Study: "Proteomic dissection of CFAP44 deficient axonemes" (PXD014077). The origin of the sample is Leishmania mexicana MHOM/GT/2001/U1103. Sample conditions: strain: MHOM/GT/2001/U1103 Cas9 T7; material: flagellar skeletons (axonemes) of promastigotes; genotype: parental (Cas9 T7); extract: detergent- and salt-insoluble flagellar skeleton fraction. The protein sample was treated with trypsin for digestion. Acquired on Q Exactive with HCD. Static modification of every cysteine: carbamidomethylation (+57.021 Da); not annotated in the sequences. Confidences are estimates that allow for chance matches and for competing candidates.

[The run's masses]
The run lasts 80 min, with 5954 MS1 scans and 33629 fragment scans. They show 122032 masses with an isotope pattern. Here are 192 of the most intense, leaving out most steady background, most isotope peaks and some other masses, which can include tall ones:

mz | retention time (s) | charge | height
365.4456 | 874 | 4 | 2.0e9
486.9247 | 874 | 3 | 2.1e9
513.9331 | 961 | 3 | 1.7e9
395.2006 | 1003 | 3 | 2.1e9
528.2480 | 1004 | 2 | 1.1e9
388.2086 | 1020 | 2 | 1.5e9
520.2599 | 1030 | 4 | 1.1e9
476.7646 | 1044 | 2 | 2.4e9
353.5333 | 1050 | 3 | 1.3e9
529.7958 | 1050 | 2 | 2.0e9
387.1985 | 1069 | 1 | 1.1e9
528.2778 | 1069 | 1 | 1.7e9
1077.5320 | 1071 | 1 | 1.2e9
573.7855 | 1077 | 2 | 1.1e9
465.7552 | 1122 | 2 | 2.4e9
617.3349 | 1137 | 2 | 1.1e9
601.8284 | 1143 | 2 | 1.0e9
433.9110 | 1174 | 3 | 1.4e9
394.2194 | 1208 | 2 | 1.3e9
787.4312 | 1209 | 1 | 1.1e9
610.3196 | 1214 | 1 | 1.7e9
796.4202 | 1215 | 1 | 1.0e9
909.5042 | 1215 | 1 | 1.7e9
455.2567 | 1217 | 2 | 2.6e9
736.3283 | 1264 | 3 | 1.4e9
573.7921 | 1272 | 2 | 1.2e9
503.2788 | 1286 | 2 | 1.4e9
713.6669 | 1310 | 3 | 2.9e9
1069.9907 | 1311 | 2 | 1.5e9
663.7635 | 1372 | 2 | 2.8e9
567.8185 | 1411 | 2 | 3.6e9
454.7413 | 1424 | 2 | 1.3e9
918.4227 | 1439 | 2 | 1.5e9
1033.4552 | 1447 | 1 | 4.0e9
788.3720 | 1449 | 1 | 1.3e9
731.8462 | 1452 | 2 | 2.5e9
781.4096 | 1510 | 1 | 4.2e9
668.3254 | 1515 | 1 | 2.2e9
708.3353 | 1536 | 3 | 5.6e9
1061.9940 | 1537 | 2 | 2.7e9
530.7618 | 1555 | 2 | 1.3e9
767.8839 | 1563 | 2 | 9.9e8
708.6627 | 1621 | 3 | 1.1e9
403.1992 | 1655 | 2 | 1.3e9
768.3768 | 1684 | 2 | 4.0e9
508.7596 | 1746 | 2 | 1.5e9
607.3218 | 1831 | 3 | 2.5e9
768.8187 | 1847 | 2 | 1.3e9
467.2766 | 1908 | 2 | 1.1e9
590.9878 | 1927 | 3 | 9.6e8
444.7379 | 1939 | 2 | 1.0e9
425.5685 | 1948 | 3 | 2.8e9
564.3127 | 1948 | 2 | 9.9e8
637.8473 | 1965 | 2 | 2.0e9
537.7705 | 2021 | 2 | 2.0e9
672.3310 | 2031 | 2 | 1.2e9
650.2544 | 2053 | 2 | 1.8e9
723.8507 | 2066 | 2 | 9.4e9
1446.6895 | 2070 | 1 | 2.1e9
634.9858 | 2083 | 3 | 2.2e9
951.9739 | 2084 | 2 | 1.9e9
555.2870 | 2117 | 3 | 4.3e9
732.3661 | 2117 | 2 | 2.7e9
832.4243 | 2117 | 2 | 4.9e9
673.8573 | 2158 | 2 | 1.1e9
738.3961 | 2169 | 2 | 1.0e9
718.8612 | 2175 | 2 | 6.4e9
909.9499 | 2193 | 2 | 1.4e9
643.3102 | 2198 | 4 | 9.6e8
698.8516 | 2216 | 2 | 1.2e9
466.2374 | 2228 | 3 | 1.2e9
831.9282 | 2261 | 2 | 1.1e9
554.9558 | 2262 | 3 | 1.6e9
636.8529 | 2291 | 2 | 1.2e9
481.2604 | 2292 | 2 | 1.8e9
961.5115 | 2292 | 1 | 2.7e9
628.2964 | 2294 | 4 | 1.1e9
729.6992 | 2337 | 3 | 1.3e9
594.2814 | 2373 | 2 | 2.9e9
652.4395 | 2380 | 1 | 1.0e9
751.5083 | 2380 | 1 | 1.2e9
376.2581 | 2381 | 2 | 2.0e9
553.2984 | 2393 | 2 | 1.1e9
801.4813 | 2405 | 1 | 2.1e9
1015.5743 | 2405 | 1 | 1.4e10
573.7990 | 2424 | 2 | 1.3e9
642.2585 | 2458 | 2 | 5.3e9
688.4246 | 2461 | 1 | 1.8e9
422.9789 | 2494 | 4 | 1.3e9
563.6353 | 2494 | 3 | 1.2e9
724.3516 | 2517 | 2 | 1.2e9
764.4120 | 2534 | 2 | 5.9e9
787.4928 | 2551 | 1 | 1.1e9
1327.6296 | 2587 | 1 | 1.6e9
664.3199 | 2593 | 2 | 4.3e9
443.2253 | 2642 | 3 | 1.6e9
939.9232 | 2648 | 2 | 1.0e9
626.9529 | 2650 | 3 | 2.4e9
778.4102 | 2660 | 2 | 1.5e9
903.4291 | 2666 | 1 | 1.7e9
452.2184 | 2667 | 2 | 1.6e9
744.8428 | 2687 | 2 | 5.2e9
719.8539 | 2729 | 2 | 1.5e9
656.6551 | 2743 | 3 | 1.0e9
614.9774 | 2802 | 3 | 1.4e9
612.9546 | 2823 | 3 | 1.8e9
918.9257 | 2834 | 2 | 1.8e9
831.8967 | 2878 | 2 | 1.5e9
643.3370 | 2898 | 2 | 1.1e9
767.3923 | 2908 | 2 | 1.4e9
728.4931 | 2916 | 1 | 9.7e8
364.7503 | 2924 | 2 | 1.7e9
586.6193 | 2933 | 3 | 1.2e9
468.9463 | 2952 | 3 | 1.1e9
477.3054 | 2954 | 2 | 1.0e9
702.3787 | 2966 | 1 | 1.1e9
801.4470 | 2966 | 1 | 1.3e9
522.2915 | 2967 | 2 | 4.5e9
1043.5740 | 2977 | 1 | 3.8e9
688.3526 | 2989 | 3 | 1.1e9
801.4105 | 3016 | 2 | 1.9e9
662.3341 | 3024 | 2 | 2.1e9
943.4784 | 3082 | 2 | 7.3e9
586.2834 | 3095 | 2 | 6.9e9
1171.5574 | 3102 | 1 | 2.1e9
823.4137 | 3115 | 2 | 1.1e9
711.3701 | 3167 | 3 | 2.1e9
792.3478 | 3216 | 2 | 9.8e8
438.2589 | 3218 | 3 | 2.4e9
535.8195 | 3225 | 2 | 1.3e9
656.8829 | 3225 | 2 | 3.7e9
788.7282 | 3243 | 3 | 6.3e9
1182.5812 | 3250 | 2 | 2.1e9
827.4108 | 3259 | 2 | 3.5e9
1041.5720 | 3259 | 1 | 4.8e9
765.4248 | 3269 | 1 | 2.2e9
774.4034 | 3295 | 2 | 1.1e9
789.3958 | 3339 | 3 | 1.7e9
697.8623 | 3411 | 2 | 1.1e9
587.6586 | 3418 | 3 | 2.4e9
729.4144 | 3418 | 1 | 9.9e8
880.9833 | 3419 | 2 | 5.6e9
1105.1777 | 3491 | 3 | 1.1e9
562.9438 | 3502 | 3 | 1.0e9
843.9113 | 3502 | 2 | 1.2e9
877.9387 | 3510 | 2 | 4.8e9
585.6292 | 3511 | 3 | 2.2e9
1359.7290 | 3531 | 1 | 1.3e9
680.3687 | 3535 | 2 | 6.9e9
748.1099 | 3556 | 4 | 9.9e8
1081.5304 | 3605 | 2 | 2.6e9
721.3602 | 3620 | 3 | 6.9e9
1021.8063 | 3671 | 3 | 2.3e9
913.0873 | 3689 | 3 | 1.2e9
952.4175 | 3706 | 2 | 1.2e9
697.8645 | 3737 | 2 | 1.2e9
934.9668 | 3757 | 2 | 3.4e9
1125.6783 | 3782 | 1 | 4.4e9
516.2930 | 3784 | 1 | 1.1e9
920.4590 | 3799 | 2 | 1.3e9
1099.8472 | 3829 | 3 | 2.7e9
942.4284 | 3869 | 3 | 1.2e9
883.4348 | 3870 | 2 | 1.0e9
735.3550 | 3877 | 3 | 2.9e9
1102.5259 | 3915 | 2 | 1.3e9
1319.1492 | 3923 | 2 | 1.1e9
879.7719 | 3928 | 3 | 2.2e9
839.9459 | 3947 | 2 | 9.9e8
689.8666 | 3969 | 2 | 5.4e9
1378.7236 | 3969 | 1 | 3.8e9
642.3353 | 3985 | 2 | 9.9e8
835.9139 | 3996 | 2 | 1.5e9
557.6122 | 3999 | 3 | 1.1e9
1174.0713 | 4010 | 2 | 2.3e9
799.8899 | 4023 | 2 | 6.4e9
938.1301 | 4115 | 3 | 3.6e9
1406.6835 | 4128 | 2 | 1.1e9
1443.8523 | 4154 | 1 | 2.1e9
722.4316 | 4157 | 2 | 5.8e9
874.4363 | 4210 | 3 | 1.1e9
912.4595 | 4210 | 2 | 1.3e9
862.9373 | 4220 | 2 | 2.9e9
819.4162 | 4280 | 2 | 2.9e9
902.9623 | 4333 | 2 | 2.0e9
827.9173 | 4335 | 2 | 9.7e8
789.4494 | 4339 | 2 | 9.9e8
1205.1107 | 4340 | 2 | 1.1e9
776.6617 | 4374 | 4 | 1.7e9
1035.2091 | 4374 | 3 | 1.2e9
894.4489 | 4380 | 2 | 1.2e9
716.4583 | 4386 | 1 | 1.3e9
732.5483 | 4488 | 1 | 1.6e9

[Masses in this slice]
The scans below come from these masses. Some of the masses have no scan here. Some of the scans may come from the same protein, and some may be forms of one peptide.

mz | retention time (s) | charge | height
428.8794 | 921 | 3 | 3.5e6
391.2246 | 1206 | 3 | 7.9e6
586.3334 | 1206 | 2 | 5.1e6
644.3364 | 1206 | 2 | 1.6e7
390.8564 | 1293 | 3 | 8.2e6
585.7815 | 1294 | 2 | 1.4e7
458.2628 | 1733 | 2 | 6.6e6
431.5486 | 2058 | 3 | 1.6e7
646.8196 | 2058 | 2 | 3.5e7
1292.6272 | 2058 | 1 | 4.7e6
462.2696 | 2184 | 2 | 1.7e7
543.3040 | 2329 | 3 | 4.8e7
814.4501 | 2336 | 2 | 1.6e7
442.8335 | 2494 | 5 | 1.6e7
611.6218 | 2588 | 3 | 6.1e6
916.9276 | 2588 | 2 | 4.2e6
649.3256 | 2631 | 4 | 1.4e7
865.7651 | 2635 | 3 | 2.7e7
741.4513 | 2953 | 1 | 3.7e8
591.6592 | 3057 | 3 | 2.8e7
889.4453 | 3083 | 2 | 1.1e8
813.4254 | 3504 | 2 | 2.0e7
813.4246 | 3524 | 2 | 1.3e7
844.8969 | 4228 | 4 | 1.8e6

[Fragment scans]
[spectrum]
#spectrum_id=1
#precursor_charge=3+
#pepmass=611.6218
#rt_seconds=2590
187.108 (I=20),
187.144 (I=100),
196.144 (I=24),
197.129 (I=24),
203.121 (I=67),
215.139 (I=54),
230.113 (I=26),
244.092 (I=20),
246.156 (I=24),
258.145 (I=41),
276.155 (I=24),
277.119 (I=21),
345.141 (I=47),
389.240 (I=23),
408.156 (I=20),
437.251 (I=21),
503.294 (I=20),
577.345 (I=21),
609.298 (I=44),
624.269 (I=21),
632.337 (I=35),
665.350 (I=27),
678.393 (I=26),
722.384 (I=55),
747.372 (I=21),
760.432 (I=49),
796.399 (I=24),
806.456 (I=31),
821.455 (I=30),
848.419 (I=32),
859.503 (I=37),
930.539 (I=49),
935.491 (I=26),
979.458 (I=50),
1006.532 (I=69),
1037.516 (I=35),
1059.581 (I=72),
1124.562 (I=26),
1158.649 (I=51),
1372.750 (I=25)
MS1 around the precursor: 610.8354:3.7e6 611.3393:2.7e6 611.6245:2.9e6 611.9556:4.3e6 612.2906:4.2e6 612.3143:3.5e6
Matches: {"KNDEHNEGLMFEIEK": "very likely"}
Marked peaks: 276.155: y2; 389.240: y3; 665.350: y5; 796.399: y6; 624.269: b5; 258.145: y2-H2O
Probably mixed in: VMTQDVVEAVKEEAKR [z=3] - 503.294: y4; 632.337: y5; 760.432: y6; 859.503: y7; 930.539: y8; 1059.581: y9; 1158.649: y10; 1372.750: y12

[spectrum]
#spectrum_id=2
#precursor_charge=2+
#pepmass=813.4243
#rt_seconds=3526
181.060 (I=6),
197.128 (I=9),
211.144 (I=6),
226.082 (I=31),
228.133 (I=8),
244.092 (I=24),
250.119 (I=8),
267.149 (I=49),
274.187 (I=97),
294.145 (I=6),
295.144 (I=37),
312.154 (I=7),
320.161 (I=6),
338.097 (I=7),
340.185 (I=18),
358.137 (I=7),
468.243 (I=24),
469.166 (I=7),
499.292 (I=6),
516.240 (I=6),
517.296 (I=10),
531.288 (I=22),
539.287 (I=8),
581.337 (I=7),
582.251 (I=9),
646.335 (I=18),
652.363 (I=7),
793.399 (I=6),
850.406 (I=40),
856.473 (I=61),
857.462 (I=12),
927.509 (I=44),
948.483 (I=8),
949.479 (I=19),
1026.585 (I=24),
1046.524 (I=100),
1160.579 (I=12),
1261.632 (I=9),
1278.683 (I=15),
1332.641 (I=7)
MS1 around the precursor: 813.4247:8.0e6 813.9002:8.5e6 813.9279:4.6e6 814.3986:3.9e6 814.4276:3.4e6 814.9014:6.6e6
Matches: {"ENENLVAPLEQLEK": "very likely"}
Marked peaks: 517.296: y4; 646.335: y5; 856.473: y7; 927.509: y8; 1026.585: y9; 244.092: b2; 226.082: b2-H2O; 469.166: b4-H2O; 582.251: b5-H2O; 340.185: int PLE; 358.137: int NEN; 468.243: int PLEQ
Probably mixed in: FFATNPVGFDAADVR [z=2] - 274.187: y2; 295.144: b2; 531.288: y5; 850.406: y8; 1046.524: y10; 1332.641: y13

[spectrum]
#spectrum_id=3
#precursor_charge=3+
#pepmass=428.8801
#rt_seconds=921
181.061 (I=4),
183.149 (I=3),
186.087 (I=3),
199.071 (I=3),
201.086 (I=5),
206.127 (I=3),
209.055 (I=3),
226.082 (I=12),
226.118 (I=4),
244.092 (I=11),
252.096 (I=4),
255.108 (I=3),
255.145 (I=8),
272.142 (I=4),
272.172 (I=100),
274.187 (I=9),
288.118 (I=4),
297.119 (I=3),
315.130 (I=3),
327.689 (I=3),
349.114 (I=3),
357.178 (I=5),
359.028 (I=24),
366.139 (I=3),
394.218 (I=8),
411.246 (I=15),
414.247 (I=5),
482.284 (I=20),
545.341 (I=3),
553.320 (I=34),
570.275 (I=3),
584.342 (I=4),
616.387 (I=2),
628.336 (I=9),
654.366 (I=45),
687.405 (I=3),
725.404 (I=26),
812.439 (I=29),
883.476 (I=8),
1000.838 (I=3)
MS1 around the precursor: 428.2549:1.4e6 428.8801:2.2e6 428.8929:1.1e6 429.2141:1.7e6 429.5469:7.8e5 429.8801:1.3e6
Matches: {"SAENASATAAHVR": "near certain"}
Marked peaks: 274.187: y2; 411.246: y3; 206.127: y3²⁺; 482.284: y4; 553.320: y5; 654.366: y6; 327.689: y6²⁺; 725.404: y7; 812.439: y8; 883.476: y9; 288.118: b3; 394.218: y3-NH3; 186.087: int NA; 201.086: int AE; 226.082: int EN-H2O; 244.092: int EN; 297.119: int AEN-H2O; 315.130: int AEN

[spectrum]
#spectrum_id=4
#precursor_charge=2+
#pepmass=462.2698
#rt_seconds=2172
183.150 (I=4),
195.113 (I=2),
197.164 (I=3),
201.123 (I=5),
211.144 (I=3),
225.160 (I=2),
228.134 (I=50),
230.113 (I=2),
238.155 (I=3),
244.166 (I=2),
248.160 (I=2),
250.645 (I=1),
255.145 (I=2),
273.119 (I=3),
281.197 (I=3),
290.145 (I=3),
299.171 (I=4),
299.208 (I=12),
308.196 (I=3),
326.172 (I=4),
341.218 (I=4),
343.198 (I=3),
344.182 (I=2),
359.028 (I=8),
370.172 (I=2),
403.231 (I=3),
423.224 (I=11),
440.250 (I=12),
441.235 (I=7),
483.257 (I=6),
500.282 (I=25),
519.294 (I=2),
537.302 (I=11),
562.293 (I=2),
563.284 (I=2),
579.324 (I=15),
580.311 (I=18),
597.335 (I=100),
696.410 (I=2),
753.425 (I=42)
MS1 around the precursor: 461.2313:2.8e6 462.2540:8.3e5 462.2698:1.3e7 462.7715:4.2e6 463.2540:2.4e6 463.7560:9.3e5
Matches: {"AVGVPPLDR": "near certain"}
Marked peaks: 290.145: y2; 403.231: y3; 500.282: y4; 250.645: y4²⁺; 597.335: y5; 299.171: y5²⁺; 696.410: y6; 753.425: y7; 228.134: b3; 273.119: y2-NH3; 483.257: y4-NH3; 579.324: y5-H2O; 580.311: y5-NH3; 183.150: int PL-CO; 195.113: int PP; 211.144: int PL; 308.196: int PPL; 326.172: int PLD; 423.224: int PPLD

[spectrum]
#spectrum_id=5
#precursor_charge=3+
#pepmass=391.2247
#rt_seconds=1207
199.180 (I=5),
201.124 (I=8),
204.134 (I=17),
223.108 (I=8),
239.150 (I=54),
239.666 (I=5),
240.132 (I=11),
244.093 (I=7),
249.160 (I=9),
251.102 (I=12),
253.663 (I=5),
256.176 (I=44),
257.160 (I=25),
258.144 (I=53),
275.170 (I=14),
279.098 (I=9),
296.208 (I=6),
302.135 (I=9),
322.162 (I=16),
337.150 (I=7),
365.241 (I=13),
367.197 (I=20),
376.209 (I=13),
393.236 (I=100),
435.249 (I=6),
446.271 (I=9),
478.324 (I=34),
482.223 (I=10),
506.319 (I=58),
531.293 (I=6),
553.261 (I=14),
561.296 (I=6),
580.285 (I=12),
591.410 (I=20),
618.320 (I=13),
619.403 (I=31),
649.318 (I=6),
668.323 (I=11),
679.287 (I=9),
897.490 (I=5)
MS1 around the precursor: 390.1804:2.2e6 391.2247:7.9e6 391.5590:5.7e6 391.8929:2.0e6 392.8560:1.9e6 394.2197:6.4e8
Matches: {"VRHLLYDQK": "near certain"}
Marked peaks: 275.170: y2; 553.261: y4; 256.176: b2; 393.236: b3; 506.319: b4; 253.663: b4²⁺; 619.403: b5; 897.490: b7; 257.160: y2-H2O; 258.144: y2-NH3; 649.318: y5-NH3; 239.150: b2-NH3; 376.209: b3-NH3; 365.241: a3; 478.324: a4; 591.410: a5; 244.093: int DQ; 251.102: int YD-CO; 279.098: int YD

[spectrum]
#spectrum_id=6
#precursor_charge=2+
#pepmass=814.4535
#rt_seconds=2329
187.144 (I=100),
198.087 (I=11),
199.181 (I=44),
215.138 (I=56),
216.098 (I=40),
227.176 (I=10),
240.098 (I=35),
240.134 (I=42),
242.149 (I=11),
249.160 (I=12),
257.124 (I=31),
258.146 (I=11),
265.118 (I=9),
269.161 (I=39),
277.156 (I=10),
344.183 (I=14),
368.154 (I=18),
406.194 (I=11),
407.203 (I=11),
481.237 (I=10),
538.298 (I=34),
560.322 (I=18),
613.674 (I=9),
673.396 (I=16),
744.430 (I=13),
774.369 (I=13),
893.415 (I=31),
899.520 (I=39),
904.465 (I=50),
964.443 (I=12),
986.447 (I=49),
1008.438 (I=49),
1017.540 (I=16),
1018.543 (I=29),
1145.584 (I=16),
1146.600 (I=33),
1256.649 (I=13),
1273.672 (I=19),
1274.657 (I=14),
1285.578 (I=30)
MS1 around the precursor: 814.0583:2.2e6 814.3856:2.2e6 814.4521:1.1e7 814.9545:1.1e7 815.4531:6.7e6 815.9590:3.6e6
Matches: {"LLQQQLCALRQEK": "near certain"}
Marked peaks: 560.322: y4; 673.396: y5; 744.430: y6; 904.465: y7; 1017.540: y8; 1273.672: y10; 227.176: b2; 258.146: y2-H2O; 1256.649: y10-NH3; 199.181: a2

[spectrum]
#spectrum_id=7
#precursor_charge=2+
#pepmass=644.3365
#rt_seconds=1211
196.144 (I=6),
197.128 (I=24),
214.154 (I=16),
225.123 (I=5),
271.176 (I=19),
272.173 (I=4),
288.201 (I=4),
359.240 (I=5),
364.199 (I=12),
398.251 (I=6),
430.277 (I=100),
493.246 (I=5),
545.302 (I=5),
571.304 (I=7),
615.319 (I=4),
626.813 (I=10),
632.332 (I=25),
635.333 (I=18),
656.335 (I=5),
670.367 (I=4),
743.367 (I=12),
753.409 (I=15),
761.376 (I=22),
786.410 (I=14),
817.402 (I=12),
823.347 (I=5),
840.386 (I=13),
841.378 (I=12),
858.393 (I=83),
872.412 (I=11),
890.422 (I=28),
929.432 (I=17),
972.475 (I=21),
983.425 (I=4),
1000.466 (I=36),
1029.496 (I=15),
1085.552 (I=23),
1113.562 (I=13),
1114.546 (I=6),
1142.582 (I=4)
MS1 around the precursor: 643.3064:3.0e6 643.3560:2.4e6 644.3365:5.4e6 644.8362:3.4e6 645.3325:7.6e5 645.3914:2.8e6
Matches: {"QLREESDAALR": "near certain"}
Marked peaks: 288.201: y2; 359.240: y3; 430.277: y4; 545.302: y5; 632.332: y6; 761.376: y7; 890.422: y8; 398.251: b3; 656.335: b5; 743.367: b6; 858.393: b7; 929.432: b8; 1000.466: b9; 1113.562: b10; 271.176: y2-NH3; 872.412: y8-H2O; 1029.496: y9-NH3; 1142.582: y10-NH3; 571.304: y10-H2O²⁺; 225.123: b2-NH3; 840.386: b7-H2O; 214.154: a2; 972.475: a9; 1085.552: a10; 635.333: precursor-H2O²⁺

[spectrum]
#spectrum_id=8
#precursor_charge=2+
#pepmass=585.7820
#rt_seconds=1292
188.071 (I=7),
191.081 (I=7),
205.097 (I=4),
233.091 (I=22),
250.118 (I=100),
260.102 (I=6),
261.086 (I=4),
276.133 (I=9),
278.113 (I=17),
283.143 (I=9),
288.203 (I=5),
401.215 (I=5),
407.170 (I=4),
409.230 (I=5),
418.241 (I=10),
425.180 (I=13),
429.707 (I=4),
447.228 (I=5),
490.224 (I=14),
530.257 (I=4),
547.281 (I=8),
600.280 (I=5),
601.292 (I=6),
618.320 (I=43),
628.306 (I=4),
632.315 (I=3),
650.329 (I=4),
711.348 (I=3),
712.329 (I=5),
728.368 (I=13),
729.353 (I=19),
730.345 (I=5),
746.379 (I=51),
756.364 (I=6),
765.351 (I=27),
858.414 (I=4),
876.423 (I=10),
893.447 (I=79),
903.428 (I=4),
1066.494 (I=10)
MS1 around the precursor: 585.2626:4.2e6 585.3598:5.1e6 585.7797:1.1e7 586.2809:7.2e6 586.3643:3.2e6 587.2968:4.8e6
Matches: {"NYFQAERDK": "near certain"}
Marked peaks: 418.241: y3; 547.281: y4; 618.320: y5; 746.379: y6; 893.447: y7; 447.228: y7²⁺; 278.113: b2; 425.180: b3; 401.215: y3-NH3; 530.257: y4-NH3; 601.292: y5-NH3; 728.368: y6-H2O; 729.353: y6-NH3; 876.423: y7-NH3; 260.102: b2-H2O; 261.086: b2-NH3; 407.170: b3-H2O; 250.118: a2; 276.133: int FQ

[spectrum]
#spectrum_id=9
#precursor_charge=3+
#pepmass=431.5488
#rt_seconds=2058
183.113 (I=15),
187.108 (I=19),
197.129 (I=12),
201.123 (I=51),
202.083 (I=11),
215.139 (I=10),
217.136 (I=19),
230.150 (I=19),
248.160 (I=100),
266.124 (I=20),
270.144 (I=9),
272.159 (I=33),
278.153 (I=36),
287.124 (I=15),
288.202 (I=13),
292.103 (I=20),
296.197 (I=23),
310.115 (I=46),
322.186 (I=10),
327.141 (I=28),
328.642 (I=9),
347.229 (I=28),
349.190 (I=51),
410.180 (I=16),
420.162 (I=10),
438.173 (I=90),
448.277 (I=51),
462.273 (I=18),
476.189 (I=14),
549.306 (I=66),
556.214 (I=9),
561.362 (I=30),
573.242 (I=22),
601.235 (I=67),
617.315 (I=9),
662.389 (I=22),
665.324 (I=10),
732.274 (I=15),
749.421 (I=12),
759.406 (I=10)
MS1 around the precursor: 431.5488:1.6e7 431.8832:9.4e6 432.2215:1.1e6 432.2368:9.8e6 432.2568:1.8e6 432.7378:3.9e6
Matches: {"DGHQYMLTVTK": "near certain"}
Marked peaks: 248.160: y2; 347.229: y3; 448.277: y4; 561.362: y5; 310.115: b3; 438.173: b4; 601.235: b5; 732.274: b6; 230.150: y2-H2O; 292.103: b3-H2O; 420.162: b4-H2O; 410.180: a4; 573.242: a5; 183.113: int TV-H2O; 197.129: int LT-H2O; 201.123: int TV; 215.139: int LT; 266.124: int HQ
Probably mixed in: NSLSIAMK [z=2] - 202.083: b2; 278.153: y2; 349.190: y3; 462.273: y4; 549.306: y5; 662.389: y6; 749.421: y7

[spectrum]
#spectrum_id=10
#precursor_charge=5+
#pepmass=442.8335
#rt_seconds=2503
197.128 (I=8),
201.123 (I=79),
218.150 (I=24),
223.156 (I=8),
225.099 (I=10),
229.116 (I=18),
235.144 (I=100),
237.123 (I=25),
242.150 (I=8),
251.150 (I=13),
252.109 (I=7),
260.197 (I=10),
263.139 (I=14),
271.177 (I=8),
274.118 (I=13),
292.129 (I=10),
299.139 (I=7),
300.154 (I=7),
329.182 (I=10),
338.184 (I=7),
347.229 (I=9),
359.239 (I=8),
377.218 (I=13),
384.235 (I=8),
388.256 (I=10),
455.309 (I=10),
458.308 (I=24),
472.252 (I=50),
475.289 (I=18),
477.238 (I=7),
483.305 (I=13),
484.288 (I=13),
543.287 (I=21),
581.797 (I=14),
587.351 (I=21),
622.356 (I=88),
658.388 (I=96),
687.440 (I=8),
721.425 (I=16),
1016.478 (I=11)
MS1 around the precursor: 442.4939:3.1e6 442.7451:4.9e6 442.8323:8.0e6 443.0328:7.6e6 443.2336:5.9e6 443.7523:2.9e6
Matches: {"TYYNHITHNNLEIIHSLK": "toss-up"}
Marked peaks: 260.197: y2; 347.229: y3; 484.288: y4; 237.123: a2
Probably mixed in: YVFSGIAK [z=2] - 218.150: y2; 263.139: b2; 388.256: y4; 475.289: y5; 622.356: y6; 721.425: y7

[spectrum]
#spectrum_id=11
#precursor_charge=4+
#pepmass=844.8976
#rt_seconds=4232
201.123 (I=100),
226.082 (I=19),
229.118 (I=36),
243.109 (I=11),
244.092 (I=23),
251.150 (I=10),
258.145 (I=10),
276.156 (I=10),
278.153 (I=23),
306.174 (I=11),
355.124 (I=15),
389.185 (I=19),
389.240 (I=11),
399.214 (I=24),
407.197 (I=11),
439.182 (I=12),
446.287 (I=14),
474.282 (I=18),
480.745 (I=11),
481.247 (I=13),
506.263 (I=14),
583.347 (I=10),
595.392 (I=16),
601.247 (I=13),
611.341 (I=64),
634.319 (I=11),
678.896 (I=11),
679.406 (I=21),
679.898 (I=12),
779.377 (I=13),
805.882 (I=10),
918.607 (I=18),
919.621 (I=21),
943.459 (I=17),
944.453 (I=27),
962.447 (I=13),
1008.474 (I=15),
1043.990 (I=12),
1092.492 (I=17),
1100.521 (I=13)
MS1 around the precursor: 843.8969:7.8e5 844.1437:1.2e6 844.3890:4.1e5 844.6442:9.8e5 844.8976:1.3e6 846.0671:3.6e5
Matches: {"DLENEQFGLQNAESELEELEREHQVEMK with an M+3 precursor": "very likely"}
Marked peaks: 278.153: y2; 407.197: y3; 506.263: y4; 634.319: y5; 943.459: y15²⁺; 1100.521: y18²⁺; 229.118: b2; 601.247: b5; 389.185: y3-H2O; 201.123: a2

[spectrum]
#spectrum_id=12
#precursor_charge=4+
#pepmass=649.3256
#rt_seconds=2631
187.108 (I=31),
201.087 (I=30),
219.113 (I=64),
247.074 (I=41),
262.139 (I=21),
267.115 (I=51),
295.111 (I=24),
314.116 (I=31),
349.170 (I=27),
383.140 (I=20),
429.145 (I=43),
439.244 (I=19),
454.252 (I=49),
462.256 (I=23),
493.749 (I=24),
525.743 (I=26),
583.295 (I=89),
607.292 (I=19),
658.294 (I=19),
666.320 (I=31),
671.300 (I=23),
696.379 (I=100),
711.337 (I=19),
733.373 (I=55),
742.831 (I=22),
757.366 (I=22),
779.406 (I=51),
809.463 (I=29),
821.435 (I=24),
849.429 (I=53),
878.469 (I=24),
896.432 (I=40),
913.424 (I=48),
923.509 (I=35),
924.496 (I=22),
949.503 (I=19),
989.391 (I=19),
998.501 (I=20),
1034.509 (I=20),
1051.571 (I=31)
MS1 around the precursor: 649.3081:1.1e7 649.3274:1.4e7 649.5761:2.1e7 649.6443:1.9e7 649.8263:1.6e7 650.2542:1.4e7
Matches: {"EAMDVVADRNNSLQQNLIEAHAR": "very likely"}
Marked peaks: 454.252: y4; 583.295: y5; 696.379: y6; 809.463: y7; 923.509: y8; 462.256: y8²⁺; 1051.571: y9; 201.087: b2; 314.116: b3-H2O; 429.145: b4-H2O
Probably mixed in: RFYM[Oxidation]GLEHYGVDLSDK [z=3] - 262.139: y2; 349.170: y3; 671.300: b5; 733.373: y7; 896.432: y8; 913.424: b7

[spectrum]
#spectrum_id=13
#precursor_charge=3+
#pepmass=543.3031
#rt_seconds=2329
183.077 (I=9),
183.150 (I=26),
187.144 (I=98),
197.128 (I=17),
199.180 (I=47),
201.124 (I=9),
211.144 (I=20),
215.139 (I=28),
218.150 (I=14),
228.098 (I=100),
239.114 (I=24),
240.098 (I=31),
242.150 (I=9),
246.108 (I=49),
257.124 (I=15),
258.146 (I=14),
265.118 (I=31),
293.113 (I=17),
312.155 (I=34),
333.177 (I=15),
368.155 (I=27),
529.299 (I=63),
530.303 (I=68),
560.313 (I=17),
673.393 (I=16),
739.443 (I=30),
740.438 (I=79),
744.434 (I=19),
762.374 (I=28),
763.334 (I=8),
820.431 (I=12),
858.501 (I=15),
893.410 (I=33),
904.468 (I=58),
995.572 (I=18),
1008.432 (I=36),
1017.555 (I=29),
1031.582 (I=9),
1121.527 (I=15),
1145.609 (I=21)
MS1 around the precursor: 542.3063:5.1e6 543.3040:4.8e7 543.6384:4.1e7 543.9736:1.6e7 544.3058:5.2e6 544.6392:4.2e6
Same neutral mass as scan 6, at another charge and at about the same time. Shared peaks include that scan's y4, y5, y6, y7 and y8.
Matches: {"LLQQQLCALRQEK": "near certain"}
Marked peaks: 560.313: y4; 673.393: y5; 744.434: y6; 904.468: y7; 1017.555: y8; 1145.609: y9; 258.146: y2-H2O; 199.180: a2

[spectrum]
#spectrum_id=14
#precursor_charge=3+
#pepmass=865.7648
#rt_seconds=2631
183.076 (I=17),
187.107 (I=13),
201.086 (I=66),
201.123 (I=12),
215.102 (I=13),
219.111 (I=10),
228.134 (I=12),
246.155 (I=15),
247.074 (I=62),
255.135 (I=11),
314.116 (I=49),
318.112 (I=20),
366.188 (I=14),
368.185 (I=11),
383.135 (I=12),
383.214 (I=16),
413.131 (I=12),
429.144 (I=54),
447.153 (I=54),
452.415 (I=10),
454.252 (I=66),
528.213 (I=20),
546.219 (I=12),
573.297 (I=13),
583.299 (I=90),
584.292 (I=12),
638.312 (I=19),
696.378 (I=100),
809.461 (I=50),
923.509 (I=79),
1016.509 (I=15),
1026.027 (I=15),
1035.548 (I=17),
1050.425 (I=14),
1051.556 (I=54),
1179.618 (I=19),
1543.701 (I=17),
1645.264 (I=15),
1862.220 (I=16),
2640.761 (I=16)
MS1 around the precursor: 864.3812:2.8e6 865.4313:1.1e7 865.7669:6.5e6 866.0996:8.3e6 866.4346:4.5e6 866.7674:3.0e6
Matches: {"EAMDVVADRNNSLQQNLIEAHAR with an M+1 precursor": "very likely"}
Marked peaks: 246.155: y2; 383.214: y3; 454.252: y4; 583.299: y5; 696.378: y6; 809.461: y7; 923.509: y8; 1051.556: y9; 1179.618: y10; 201.086: b2; 447.153: b4; 546.219: b5; 1543.701: b14; 366.188: y3-NH3; 1016.509: y18-NH3²⁺; 183.076: b2-H2O; 314.116: b3-H2O; 429.144: b4-H2O; 528.213: b5-H2O; 187.107: int DV-CO; 201.123: int SL; 215.102: int DV; 228.134: int NL; 247.074: int MD; 318.112: int AMD

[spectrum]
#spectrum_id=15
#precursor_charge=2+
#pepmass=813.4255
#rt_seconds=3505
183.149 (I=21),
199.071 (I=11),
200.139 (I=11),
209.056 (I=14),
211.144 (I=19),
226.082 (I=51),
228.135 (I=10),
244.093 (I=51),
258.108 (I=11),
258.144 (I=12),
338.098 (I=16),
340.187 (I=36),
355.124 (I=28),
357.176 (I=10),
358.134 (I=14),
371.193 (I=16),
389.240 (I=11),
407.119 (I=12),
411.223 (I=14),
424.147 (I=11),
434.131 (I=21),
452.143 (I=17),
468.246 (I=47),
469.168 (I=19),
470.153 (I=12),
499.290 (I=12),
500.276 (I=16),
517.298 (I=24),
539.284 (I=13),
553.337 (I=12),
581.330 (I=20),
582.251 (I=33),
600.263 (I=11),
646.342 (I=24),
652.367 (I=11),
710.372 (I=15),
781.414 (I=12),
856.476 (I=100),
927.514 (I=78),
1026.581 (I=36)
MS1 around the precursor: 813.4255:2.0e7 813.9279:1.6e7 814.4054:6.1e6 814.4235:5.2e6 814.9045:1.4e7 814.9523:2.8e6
The same precursor as scan 2 and at about the same time. Shared peaks include scan 2's b2, y4, y5, y7, y8 and y9.
Matches: {"ENENLVAPLEQLEK": "near certain"}
Marked peaks: 389.240: y3; 517.298: y4; 646.342: y5; 856.476: y7; 927.514: y8; 1026.581: y9; 244.093: b2; 600.263: b5; 258.144: y2-H2O; 499.290: y4-H2O; 500.276: y4-NH3; 226.082: b2-H2O; 355.124: b3-H2O; 469.168: b4-H2O; 470.153: b4-NH3; 582.251: b5-H2O; 183.149: int PL-CO; 200.139: int NL-CO; 211.144: int PL; 228.135: int NL; 258.108: int EQ; 340.187: int PLE; 357.176: int ENL; 358.134: int NEN; 371.193: int LEQ; 411.223: int APLE; 468.246: int PLEQ; 581.330: int PLEQL; 710.372: int PLEQLE

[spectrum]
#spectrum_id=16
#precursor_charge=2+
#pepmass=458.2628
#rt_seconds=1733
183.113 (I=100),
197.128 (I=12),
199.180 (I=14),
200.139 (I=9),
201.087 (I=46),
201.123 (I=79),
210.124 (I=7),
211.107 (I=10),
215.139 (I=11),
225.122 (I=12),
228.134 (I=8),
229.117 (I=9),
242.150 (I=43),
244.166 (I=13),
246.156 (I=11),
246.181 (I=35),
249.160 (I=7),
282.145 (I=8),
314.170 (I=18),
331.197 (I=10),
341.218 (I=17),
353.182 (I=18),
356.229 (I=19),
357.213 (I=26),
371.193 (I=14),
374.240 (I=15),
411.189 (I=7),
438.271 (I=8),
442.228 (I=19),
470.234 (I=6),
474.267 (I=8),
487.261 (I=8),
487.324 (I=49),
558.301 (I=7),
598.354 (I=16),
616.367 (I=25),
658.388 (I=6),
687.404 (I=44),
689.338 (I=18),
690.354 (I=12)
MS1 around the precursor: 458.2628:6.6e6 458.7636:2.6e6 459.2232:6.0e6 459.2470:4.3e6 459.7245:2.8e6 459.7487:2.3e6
Matches: {"EVAELQVK": "near certain"}
Marked peaks: 246.181: y2; 374.240: y3; 487.324: y4; 244.166: y4²⁺; 616.367: y5; 687.404: y6; 229.117: b2; 356.229: y3-H2O; 357.213: y3-NH3; 598.354: y5-H2O; 211.107: b2-H2O; 282.145: b3-H2O; 411.189: b4-H2O; 201.123: a2; 200.139: int QV-CO; 201.087: int AE; 228.134: int QV; 242.150: int LQ; 314.170: int AEL; 341.218: int LQV; 353.182: int ELQ-H2O; 371.193: int ELQ; 442.228: int AELQ

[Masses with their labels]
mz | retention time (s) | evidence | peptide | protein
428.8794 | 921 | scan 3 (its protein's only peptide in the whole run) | SAENASATAAHVR | Chloride channel protein (E9AK82) (rests on one peptide)
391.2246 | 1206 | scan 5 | VRHLLYDQK | T-lymphocyte triggering factor (E9ASW4)
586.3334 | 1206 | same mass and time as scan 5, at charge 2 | VRHLLYDQK | T-lymphocyte triggering factor (E9ASW4)
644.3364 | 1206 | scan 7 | QLREESDAALR | T-lymphocyte triggering factor (E9ASW4)
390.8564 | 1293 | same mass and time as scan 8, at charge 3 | NYFQAERDK | T-lymphocyte triggering factor (E9ASW4)
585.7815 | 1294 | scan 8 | NYFQAERDK | T-lymphocyte triggering factor (E9ASW4)
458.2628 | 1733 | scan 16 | EVAELQVK | T-lymphocyte triggering factor (E9ASW4)
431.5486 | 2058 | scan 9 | DGHQYMLTVTK | T-lymphocyte triggering factor (E9ASW4)
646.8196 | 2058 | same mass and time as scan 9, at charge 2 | DGHQYMLTVTK | T-lymphocyte triggering factor (E9ASW4)
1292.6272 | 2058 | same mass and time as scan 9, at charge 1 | DGHQYMLTVTK | T-lymphocyte triggering factor (E9ASW4)
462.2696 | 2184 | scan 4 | AVGVPPLDR | T-lymphocyte triggering factor (E9ASW4)
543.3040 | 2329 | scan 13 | LLQQQLCALRQEK | T-lymphocyte triggering factor (E9ASW4)
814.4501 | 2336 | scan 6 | LLQQQLCALRQEK | T-lymphocyte triggering factor (E9ASW4)
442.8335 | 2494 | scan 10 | TYYNHITHNNLEIIHSLK (uncertain) | T-lymphocyte triggering factor (E9ASW4), if the peptide is right
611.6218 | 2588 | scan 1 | KNDEHNEGLMFEIEK | T-lymphocyte triggering factor (E9ASW4)
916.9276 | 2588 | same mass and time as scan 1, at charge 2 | KNDEHNEGLMFEIEK | T-lymphocyte triggering factor (E9ASW4)
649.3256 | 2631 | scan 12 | EAMDVVADRNNSLQQNLIEAHAR | T-lymphocyte triggering factor (E9ASW4)
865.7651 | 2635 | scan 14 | EAMDVVADRNNSLQQNLIEAHAR with an M+1 precursor | T-lymphocyte triggering factor (E9ASW4)
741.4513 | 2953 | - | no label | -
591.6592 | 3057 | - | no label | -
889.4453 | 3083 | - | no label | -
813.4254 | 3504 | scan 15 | ENENLVAPLEQLEK | T-lymphocyte triggering factor (E9ASW4)
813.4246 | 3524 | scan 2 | ENENLVAPLEQLEK | T-lymphocyte triggering factor (E9ASW4)
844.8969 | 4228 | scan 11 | DLENEQFGLQNAESELEELEREHQVEMK with an M+3 precursor | T-lymphocyte triggering factor (E9ASW4)

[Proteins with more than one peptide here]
- Scans 1, 2, 4, 5, 6, 7, 8, 9, 11, 12, 13, 14, 15 and 16: 11 peptides of T-lymphocyte triggering factor (LMXM_36_1910, E9ASW4). These scans cover residues 50-58, 69-96, 102-110, 115-125, 165-175, 261-297, 317-329, 356-378 and 445-453 of its 459 residues. Scan 10 may belong here too.